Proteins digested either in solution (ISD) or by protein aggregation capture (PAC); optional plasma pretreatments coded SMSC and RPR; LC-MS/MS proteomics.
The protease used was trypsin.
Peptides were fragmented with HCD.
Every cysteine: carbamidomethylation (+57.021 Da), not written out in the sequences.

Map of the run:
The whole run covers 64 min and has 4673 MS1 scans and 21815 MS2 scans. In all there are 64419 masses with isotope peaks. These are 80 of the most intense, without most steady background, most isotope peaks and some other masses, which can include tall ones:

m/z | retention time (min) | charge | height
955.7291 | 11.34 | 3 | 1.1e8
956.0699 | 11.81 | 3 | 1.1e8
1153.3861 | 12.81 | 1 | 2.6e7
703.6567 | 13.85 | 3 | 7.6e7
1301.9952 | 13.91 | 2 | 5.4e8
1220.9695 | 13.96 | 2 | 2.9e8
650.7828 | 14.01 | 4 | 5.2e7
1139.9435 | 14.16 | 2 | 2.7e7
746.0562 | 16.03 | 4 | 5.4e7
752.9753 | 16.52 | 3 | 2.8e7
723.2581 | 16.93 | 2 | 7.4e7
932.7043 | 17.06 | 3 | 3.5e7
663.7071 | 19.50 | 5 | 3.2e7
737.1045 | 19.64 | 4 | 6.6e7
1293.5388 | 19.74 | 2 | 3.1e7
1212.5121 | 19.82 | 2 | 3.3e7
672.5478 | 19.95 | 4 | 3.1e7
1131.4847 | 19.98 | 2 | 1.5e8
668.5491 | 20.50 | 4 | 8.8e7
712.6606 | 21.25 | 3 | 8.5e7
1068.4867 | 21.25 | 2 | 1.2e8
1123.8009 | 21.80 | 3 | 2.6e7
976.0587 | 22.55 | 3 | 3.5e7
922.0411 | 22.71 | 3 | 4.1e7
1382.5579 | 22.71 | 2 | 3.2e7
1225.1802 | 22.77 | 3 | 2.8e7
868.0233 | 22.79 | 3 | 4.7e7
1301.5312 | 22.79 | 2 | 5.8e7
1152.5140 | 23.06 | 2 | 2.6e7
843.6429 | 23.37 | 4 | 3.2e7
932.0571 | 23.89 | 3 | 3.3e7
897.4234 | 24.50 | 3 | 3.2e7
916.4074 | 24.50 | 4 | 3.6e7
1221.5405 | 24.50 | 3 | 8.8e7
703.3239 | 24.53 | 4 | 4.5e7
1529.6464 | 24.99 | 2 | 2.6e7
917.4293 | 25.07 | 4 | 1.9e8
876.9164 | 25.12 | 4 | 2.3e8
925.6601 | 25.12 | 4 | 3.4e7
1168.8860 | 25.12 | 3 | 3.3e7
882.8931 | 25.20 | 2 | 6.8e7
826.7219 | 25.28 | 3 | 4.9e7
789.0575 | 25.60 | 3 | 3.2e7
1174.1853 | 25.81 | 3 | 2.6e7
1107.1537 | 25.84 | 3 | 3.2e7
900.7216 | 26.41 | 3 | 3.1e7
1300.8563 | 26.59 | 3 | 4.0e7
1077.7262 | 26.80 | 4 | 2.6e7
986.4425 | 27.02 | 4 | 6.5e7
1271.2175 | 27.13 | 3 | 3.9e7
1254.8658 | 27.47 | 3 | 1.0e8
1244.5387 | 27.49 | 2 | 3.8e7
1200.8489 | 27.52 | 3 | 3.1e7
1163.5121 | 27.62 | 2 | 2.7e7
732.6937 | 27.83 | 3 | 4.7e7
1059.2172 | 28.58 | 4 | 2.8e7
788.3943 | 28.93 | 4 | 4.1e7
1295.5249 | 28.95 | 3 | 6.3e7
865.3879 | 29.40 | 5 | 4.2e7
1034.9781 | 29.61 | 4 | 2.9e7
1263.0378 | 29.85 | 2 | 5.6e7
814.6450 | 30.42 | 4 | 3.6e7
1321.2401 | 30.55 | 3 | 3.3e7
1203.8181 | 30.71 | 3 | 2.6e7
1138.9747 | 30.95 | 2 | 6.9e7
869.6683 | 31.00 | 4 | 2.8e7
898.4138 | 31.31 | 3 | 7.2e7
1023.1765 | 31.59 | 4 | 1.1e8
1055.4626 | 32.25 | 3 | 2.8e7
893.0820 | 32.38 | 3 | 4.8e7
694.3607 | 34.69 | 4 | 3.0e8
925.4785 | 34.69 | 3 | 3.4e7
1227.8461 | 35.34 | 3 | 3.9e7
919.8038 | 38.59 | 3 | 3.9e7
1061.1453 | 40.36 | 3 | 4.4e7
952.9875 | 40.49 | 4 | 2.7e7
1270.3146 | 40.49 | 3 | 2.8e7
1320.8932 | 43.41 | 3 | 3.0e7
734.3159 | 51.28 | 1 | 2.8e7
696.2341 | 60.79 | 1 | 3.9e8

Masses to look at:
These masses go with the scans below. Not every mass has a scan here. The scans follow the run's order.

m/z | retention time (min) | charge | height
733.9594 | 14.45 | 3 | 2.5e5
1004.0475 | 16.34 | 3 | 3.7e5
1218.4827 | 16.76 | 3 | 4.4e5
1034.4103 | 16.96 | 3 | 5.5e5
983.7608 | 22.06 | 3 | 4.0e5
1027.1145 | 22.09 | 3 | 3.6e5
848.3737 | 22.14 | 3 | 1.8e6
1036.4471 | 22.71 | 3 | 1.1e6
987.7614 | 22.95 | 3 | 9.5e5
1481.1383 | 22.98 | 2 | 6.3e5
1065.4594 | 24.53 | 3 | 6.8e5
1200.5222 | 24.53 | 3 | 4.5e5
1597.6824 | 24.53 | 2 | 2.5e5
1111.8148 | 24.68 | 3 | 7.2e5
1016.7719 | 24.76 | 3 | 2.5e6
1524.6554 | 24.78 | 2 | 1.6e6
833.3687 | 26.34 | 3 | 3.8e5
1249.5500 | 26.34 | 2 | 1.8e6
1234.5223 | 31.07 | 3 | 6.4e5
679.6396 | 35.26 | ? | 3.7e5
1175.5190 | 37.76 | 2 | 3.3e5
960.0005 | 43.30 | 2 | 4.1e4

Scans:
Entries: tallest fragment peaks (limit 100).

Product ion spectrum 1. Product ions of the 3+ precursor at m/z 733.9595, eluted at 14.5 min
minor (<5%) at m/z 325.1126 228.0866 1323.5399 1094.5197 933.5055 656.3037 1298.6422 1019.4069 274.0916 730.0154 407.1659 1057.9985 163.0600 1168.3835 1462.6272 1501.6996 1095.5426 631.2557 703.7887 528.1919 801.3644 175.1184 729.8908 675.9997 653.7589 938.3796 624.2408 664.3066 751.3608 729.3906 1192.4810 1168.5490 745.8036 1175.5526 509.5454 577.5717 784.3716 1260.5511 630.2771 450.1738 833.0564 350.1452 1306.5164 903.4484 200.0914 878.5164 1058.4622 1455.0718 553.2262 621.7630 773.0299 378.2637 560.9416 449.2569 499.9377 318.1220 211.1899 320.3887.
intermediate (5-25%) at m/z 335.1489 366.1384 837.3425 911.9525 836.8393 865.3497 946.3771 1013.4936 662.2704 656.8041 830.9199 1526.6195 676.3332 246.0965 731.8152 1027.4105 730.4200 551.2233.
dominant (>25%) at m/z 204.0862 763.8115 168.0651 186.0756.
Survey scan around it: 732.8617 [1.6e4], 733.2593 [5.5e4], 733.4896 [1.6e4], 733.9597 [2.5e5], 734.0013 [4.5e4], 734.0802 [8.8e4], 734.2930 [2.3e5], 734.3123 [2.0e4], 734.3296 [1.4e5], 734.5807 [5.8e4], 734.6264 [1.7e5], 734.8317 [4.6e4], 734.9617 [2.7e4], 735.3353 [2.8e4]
Likeliest peptide: SN[Glycan:HexNAc2Hex2Fuc1]SSM[Oxidation]HITDCR 90%
Explained peaks:
y1+	175.12
y2+	335.15
y3+	450.17
y4+	551.22
y5+	664.31
y6+	801.36
y2-NH3+	318.12
y9-CH4SO+	1058.46
y9-NH3++	553.23
oxonium HexNAc-2H2O	168.07
oxonium HexNAc-H2O	186.08
oxonium HexNAc	204.09
oxonium HexHexNAc	366.14
Y1+++	509.55
oxonium Hex2HexNAc	528.19
Y3+++	631.26
Y0++	662.27
Y1++	763.81
Y1+Fuc++	836.84
Y2++	865.35
Y2+Fuc++	938.38
Y3++	946.38
Y4++	1027.41
Y0+	1323.54
Y1+	1526.62
Y1+Fuc++ isotope	837.34

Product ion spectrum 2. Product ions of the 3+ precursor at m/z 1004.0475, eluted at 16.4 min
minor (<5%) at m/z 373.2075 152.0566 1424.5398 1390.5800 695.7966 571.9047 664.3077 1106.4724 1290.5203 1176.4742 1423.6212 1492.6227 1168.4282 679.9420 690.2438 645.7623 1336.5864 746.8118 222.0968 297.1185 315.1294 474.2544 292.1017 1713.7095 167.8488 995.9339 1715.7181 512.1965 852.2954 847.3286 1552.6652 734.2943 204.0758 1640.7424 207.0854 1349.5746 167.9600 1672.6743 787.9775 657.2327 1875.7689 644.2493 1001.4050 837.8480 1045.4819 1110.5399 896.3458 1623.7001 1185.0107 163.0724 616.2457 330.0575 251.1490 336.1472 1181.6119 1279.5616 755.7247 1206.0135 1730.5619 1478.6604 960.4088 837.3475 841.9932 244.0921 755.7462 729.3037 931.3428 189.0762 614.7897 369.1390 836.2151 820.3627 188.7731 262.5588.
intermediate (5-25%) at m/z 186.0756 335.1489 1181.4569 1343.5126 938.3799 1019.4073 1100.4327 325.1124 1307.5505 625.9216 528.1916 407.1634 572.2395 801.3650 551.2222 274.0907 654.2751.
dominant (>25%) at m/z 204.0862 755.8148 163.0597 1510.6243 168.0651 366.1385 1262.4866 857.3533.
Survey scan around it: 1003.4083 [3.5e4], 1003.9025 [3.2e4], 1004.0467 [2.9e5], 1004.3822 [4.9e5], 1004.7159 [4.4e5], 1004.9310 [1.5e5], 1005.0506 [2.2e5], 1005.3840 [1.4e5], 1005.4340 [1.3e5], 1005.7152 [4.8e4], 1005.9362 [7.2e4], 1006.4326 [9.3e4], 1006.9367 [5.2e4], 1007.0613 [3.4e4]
Likeliest peptide: SNSSMHITDCR with an N-glycan of about 1703 Da, composition not settled 90%
Explained peaks:
y2+	335.15
y4+	551.22
y5+	664.31
y6+	801.37
y9+	1106.47
b6+	644.25
a6+	616.25
oxonium HexNAc-2H2O	168.07
oxonium HexNAc-H2O	186.08
oxonium HexNAc	204.09
oxonium HexHexNAc	366.14
oxonium Hex2HexNAc	528.19
Y2+++	571.90
Y3+++	625.92
Y0++	654.28
Y4+++	679.94
Y1++	755.81
Y2++	857.35
Y3++	938.38
Y4++	1019.41
Y5++	1100.43
Y0+	1307.55
Y1+	1510.62
Y2+	1713.71
Y3+	1875.77
internal-HI	251.15
Y2+++ isotope	572.24

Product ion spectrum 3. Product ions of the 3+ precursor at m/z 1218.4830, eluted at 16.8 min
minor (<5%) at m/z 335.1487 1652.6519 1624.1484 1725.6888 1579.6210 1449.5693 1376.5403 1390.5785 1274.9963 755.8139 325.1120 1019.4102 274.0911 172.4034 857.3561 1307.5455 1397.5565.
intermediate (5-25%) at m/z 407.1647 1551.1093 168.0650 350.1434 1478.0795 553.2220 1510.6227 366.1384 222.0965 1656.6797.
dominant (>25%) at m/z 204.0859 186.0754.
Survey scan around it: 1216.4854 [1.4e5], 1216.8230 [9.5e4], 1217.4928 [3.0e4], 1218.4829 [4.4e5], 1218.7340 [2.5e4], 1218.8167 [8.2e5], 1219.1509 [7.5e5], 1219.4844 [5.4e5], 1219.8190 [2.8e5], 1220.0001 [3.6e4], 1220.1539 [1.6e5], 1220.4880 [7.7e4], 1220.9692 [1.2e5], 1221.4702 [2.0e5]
Likeliest peptide: no confident match

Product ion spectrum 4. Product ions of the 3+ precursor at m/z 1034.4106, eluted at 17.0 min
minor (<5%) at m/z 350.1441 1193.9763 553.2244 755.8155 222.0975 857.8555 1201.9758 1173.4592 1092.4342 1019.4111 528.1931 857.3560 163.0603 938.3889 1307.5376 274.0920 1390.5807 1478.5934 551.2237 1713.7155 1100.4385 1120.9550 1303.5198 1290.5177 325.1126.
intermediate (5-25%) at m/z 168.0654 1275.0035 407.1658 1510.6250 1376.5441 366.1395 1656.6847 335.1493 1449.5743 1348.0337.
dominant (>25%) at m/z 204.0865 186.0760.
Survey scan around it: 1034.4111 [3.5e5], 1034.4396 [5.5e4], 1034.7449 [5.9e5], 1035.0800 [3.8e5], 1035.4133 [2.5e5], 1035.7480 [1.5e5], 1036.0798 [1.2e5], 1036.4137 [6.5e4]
Likeliest peptide: SNSSMHITDCR carrying about 1794 Da of N-glycan of unsettled composition 90%
Explained peaks:
y2+	335.15
y4+	551.22
oxonium HexNAc-2H2O	168.07
oxonium HexNAc-H2O	186.08
oxonium HexNAc	204.09
oxonium HexHexNAc	366.14
oxonium Hex2HexNAc	528.19
Y1++	755.82
Y2++	857.36
Y3++	938.39
Y4++	1019.41
Y5++	1100.44
Y0+	1307.54
Y1+	1510.63
Y1+Fuc+	1656.68
Y2+	1713.72
Y2++ isotope	857.86

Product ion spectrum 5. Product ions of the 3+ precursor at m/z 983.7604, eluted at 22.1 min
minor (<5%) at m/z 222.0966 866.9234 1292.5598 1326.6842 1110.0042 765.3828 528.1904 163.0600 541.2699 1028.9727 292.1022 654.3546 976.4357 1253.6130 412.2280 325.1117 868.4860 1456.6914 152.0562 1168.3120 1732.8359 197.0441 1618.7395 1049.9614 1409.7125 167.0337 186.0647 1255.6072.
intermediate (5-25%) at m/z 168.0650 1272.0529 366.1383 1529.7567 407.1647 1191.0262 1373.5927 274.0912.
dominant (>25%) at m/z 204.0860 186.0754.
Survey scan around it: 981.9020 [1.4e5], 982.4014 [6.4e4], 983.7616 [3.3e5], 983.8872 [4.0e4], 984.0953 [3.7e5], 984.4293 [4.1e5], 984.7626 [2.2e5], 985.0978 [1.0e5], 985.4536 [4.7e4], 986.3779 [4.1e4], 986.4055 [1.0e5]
Likeliest peptide: CANITIIEHQK, glycosylated (about 1623 Da of glycan, composition uncertain) 90%
Explained peaks:
y3+	412.23
y4+	541.27
y5+	654.35
y7+	868.49
oxonium HexNAc-2H2O	168.07
oxonium HexNAc-H2O	186.08
oxonium HexNAc	204.09
oxonium HexHexNAc	366.14
oxonium Hex2HexNAc	528.19
Y1++	765.38
Y2++	866.92
Y4++	1028.97
Y5++	1110.00
Y0+	1326.68
Y1+	1529.76
Y2+	1732.84

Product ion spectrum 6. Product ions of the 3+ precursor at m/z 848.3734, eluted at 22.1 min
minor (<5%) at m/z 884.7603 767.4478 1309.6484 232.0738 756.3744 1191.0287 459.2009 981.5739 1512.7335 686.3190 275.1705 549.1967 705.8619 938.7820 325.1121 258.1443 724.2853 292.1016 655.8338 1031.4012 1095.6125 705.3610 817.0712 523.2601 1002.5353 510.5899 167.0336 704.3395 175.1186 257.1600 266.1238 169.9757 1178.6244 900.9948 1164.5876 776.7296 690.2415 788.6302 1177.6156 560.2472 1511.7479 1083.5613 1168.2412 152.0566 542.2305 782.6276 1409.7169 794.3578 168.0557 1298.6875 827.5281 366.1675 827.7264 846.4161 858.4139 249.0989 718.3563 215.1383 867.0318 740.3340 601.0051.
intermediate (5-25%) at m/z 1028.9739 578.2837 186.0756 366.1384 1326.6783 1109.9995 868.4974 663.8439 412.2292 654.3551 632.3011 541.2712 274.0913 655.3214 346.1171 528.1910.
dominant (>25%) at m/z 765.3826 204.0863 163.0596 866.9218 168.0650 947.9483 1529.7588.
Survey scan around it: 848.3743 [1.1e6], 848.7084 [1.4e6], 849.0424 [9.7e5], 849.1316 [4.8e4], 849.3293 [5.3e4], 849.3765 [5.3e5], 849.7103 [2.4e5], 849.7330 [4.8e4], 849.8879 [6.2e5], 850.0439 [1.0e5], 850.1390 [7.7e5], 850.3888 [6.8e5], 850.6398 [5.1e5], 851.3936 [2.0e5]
Likeliest peptide: CANITIIEHQK plus an N-glycan near 1216 Da; its composition is open 90%
Explained peaks:
y2+	275.17
y3+	412.23
y4+	541.27
y5+	654.36
y8+	981.57
y9+	1095.61
b2+	232.07
b3+	346.12
b4+	459.20
b5+	560.25
y2-H2O+	257.16
y2-NH3+	258.14
y4-H2O+	523.26
b6-H2O+	655.32
oxonium HexNAc-2H2O	168.07
oxonium HexNAc-H2O	186.08
oxonium HexNAc	204.09
oxonium HexHexNAc	366.14
Y1+++	510.59
oxonium Hex2HexNAc	528.19
Y2+++	578.28
Y3+++	632.30
Y0++	663.84
Y4+++	686.32
Y5+++	740.33
Y1++	765.38
Y2++	866.92
Y3++	947.95
Y4++	1028.97
Y5++	1110.00
Y0+	1326.68
Y1+	1529.76
internal-IT	215.14
internal-HQ	266.12

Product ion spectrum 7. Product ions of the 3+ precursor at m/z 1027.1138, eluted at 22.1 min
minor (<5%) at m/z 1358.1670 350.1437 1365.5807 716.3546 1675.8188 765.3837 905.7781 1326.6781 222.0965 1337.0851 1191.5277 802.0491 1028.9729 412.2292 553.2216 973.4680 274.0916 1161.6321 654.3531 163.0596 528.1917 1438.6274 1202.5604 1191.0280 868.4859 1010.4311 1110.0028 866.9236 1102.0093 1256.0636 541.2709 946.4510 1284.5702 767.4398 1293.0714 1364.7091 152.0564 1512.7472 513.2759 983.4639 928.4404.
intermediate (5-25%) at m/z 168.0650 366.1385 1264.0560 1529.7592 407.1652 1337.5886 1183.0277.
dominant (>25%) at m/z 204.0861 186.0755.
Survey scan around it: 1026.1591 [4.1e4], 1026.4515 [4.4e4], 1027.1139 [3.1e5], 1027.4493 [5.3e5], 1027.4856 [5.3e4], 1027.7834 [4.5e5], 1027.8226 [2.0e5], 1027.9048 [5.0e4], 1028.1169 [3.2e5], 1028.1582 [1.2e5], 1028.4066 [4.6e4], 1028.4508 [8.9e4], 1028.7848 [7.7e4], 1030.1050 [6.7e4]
Likeliest peptide: CANITIIEHQK carrying about 1753 Da of N-glycan of unsettled composition 90%
Explained peaks:
y3+	412.23
y4+	541.27
y5+	654.35
y6+	767.44
y7+	868.49
oxonium HexNAc-2H2O	168.07
oxonium HexNAc-H2O	186.08
oxonium HexNAc	204.09
oxonium HexHexNAc	366.14
oxonium Hex2HexNAc	528.19
Y1++	765.38
Y2++	866.92
Y4++	1028.97
Y5++	1110.00
Y0+	1326.68
Y1+	1529.76
Y1+Fuc+	1675.82

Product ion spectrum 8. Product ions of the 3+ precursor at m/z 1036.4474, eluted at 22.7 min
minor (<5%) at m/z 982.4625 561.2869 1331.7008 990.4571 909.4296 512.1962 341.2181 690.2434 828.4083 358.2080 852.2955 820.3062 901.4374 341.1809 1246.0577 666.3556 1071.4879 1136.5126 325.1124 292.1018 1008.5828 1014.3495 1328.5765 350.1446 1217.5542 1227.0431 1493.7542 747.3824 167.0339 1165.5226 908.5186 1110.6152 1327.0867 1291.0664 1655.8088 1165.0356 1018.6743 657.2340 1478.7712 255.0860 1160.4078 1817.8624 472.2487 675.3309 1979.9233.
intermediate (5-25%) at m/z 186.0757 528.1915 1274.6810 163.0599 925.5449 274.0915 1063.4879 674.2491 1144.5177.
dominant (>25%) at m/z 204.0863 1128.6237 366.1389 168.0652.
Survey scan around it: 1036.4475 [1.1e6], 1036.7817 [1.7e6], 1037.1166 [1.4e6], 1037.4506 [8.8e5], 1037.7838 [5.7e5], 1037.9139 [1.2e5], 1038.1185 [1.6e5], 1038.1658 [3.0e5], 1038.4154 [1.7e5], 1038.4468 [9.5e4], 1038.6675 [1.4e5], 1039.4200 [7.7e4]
Likeliest peptide: unassigned

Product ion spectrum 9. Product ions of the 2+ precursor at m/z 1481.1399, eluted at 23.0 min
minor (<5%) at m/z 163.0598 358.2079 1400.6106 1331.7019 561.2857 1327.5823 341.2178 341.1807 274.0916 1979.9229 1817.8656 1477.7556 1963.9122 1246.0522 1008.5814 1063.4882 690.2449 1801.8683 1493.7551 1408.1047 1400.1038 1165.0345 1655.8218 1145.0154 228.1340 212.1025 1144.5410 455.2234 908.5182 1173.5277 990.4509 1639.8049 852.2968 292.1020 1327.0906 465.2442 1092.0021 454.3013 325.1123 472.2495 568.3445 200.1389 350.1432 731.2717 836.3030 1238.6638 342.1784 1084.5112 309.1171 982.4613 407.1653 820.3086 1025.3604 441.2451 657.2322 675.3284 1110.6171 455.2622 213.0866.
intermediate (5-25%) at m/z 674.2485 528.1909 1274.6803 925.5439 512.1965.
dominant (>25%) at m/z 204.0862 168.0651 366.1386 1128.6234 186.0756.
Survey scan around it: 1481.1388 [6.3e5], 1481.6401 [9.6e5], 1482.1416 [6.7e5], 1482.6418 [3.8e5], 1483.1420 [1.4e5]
Likeliest peptide: AGVLNCSVDGYPPPK carrying about 1388 Da of N-glycan of unsettled composition 90%
Explained peaks:
b3+	228.13
b4+	341.22
b5+	455.26
a3+	200.14
oxonium HexNAc-2H2O	168.07
oxonium HexNAc-H2O	186.08
oxonium HexNAc	204.09
oxonium HexHexNAc	366.14
oxonium HexHexNAcFuc	512.20
oxonium Hex2HexNAc	528.19
Y2++	990.45
Y2+Fuc++	1063.49
Y2+	1979.92

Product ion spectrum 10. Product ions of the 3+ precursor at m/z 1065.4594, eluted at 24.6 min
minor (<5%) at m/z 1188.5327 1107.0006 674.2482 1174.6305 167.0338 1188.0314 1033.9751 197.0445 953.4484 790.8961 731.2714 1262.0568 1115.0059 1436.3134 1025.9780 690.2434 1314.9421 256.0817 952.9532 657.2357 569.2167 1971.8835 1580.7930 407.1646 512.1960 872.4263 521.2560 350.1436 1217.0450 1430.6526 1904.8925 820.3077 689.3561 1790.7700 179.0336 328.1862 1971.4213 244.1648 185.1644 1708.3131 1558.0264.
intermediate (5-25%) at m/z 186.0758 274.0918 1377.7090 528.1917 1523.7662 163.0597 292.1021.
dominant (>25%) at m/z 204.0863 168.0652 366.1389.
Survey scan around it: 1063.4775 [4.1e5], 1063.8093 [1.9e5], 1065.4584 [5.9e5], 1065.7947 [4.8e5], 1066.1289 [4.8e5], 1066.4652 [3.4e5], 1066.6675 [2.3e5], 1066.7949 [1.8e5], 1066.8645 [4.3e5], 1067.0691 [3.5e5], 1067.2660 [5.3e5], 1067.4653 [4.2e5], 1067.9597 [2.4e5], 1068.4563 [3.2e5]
Likeliest peptide: IVDVN[Glycan:HexNAc3Hex6Fuc1NeuAc1]LTSEGK isolated at M+1 90%
Explained peaks:
y5+	521.26
b3+	328.19
a2+	185.16
oxonium HexNAc-2H2O	168.07
oxonium HexNAc-H2O	186.08
oxonium HexNAc	204.09
oxonium NeuAc-H2O	274.09
oxonium NeuAc	292.10
oxonium HexHexNAc	366.14
oxonium HexHexNAcFuc	512.20
oxonium Hex2HexNAc	528.19
oxonium HexHexNAcNeuAc	657.24
Y1++	689.36
Y2++	790.90
Y4++	952.95
Y5++	1033.98
Y0+	1174.63
Y1+	1377.71
Y1+Fuc+	1523.77
Y2+	1580.79
Y4+	1904.89
Y4++ isotope	953.45

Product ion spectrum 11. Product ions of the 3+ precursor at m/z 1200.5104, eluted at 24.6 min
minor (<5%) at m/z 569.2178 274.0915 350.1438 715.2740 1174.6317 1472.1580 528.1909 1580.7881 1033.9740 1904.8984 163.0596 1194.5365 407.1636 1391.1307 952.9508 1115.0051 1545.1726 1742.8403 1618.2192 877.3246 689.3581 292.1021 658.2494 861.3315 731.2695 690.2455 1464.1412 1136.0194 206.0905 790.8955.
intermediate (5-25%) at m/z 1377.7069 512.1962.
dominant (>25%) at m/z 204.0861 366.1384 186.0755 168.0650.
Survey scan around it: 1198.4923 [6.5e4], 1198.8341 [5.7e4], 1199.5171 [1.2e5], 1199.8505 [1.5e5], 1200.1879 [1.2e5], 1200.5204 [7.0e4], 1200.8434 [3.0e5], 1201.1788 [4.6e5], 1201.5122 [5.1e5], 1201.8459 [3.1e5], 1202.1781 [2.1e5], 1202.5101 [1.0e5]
Likeliest peptide: no peptide assigned

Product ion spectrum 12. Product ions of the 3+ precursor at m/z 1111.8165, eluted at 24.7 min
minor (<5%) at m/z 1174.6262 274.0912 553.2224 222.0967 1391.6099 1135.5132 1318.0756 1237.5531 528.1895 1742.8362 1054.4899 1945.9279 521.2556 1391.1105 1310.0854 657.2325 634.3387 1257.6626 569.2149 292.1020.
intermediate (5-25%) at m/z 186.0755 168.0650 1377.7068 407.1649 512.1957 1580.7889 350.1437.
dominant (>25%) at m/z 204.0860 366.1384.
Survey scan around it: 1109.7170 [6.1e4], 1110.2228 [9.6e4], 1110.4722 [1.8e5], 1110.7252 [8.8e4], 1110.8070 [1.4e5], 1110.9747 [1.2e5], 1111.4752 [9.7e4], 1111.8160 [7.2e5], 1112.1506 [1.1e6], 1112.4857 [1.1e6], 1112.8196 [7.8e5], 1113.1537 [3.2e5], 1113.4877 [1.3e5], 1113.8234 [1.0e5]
Likeliest peptide: IVDVNLTSEGK with an N-glycan of about 2159 Da, composition not settled 90%
Explained peaks:
y5+	521.26
y6+	634.34
oxonium HexNAc-2H2O	168.07
oxonium HexNAc-H2O	186.08
oxonium HexNAc	204.09
oxonium HexHexNAc	366.14
oxonium HexHexNAcFuc	512.20
oxonium Hex2HexNAc	528.19
Y0+	1174.63
Y1+	1377.71
Y2+	1580.79
Y3+	1742.84

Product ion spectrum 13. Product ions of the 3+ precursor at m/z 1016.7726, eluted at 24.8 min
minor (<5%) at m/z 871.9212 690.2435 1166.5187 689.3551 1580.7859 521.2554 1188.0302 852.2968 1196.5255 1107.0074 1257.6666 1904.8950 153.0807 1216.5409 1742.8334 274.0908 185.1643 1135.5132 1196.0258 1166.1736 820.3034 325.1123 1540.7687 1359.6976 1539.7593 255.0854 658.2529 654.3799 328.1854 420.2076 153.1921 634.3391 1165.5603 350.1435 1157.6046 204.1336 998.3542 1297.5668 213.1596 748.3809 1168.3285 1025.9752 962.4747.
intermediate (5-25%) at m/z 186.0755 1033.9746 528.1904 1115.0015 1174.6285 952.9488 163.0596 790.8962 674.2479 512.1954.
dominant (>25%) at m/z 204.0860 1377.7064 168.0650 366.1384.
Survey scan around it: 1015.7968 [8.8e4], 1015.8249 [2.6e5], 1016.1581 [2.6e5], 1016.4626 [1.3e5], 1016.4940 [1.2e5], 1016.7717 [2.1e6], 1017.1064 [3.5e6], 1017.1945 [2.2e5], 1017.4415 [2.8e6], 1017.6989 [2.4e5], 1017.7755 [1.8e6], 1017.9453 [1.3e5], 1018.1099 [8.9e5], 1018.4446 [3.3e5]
Likeliest peptide: IVDVNLTSEGK with an N-glycan of about 1874 Da, composition not settled 90%
Explained peaks:
y2+	204.13
y4+	420.21
y5+	521.26
y6+	634.34
y7+	748.38
y9+	962.47
b2+	213.16
b3+	328.19
b6+	654.38
a2+	185.16
oxonium HexNAc-2H2O	168.07
oxonium HexNAc-H2O	186.08
oxonium HexNAc	204.09
oxonium HexHexNAc	366.14
oxonium HexHexNAcFuc	512.20
oxonium Hex2HexNAc	528.19
Y1++	689.36
Y2++	790.90
Y3++	871.92
Y4++	952.95
Y5++	1033.97
Y0+	1174.63
Y1+	1377.71
Y2+	1580.79
Y3+	1742.83
Y4+	1904.90

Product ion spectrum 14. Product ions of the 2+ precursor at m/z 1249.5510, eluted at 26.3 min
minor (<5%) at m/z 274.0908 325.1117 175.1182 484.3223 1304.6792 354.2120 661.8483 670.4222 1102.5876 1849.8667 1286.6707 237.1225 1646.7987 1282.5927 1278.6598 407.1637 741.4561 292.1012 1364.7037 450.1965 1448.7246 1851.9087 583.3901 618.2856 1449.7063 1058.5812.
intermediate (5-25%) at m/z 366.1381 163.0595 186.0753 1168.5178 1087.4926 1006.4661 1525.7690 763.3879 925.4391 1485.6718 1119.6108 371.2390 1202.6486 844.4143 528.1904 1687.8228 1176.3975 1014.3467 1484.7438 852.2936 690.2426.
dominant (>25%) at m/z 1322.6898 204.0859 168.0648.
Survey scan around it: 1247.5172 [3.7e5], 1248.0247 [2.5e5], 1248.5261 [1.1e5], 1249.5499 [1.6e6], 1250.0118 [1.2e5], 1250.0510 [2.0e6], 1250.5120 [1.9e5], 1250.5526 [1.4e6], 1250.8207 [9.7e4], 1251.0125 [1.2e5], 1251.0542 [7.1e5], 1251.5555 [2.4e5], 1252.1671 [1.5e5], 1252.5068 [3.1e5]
Likeliest peptide: TYNASVLPVR with an N-glycan of about 1378 Da, composition not settled 90%
Explained peaks:
y1+	175.12
y3+	371.24
y4+	484.32
y5+	583.39
y6+	670.42
y7+	741.46
b4+	450.20
y3-NH3+	354.21
b6-H2O+	618.29
a2+	237.12
oxonium HexNAc-2H2O	168.06
oxonium HexNAc-H2O	186.08
oxonium HexNAc	204.09
oxonium HexHexNAc	366.14
oxonium Hex2HexNAc	528.19
Y1++	661.85
Y2++	763.39
Y3++	844.41
Y4++	925.44
Y5++	1006.47
Y0+	1119.61
Y1+	1322.69
Y2+	1525.77
Y3+	1687.82
Y4+	1849.87

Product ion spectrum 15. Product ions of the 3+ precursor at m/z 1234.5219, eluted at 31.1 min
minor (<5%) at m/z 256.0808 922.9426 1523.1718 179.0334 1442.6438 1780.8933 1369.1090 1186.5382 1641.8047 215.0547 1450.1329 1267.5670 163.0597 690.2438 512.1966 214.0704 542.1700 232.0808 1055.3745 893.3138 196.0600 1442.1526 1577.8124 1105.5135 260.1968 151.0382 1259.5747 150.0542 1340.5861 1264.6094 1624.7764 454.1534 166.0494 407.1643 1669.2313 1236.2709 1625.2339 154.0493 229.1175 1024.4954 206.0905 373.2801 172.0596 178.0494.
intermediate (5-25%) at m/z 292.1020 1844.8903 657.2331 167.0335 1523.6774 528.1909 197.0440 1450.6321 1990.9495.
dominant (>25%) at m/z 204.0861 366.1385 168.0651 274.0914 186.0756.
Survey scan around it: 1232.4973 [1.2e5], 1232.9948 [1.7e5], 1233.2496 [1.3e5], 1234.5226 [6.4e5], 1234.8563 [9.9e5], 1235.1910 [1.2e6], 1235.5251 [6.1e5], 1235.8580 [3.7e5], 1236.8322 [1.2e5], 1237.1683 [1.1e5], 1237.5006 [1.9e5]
Likeliest peptide: DLSTFSQN[Glycan:HexNAc4Hex5Fuc1NeuAc1]M[Oxidation]TQIIK 90%
Explained peaks:
y2+	260.20
y3+	373.28
b2+	229.12
oxonium HexNAc-2H2O	168.07
oxonium HexNAc-H2O	186.08
oxonium HexNAc	204.09
oxonium NeuAc-H2O	274.09
oxonium NeuAc	292.10
oxonium HexHexNAc	366.14
oxonium HexHexNAcFuc	512.20
oxonium Hex2HexNAc	528.19
oxonium HexHexNAcNeuAc	657.23
Y1++	922.94
Y2++	1024.50
Y3++	1105.51
Y4++	1186.54
Y5++	1267.57
Y0+	1641.80
Y1+	1844.89
Y1+Fuc+	1990.95

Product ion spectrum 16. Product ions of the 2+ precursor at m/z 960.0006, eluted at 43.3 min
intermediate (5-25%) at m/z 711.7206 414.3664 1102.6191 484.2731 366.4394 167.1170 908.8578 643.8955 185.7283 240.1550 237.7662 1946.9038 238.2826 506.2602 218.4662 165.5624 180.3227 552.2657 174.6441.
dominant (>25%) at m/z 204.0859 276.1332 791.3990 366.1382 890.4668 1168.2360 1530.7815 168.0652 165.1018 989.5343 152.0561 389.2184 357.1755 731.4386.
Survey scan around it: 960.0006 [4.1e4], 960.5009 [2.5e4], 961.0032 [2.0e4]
Likeliest peptide: FQINADQLVVGDLVEMK 90%
Explained peaks:
y4+	506.26
y7+	791.40
y8+	890.47
y9+	989.53
y10+	1102.62
y14+	1530.78
b2+	276.13
b3+	389.22
internal-DQL	357.18

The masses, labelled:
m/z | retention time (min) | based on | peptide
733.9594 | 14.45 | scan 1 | SN[Glycan:HexNAc2Hex2Fuc1]SSM[Oxidation]HITDCR
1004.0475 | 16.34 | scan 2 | SNSSMHITDCR, glycosylated (about 1703 Da of glycan, composition uncertain)
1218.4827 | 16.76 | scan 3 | unknown
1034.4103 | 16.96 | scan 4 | SNSSMHITDCR with an N-glycan of about 1794 Da, composition not settled
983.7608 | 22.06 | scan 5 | CANITIIEHQK with an N-glycan of about 1623 Da, composition not settled
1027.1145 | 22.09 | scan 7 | CANITIIEHQK with an N-glycan of about 1753 Da, composition not settled
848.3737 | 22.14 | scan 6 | CANITIIEHQK plus an N-glycan near 1216 Da; its composition is open
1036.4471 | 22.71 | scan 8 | unknown
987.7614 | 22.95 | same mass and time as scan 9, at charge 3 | AGVLNCSVDGYPPPK carrying about 1388 Da of N-glycan of unsettled composition
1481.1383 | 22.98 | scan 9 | AGVLNCSVDGYPPPK carrying about 1388 Da of N-glycan of unsettled composition
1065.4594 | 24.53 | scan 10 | IVDVN[Glycan:HexNAc3Hex6Fuc1NeuAc1]LTSEGK isolated at M+1
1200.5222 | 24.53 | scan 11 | unknown
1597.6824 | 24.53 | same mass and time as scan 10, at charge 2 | IVDVN[Glycan:HexNAc3Hex6Fuc1NeuAc1]LTSEGK isolated at M+1
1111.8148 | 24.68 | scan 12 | IVDVNLTSEGK plus an N-glycan near 2159 Da; its composition is open
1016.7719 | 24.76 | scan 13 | IVDVNLTSEGK carrying about 1874 Da of N-glycan of unsettled composition
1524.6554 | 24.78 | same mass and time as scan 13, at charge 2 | IVDVNLTSEGK, glycosylated (about 1874 Da of glycan, composition uncertain)
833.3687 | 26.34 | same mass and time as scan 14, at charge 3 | TYNASVLPVR with an N-glycan of about 1378 Da, composition not settled
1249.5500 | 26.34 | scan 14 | TYNASVLPVR, glycosylated (about 1378 Da of glycan, composition uncertain)
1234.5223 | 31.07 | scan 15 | DLSTFSQN[Glycan:HexNAc4Hex5Fuc1NeuAc1]M[Oxidation]TQIIK
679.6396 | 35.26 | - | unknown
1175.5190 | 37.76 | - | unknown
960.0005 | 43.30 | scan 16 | FQINADQLVVGDLVEMK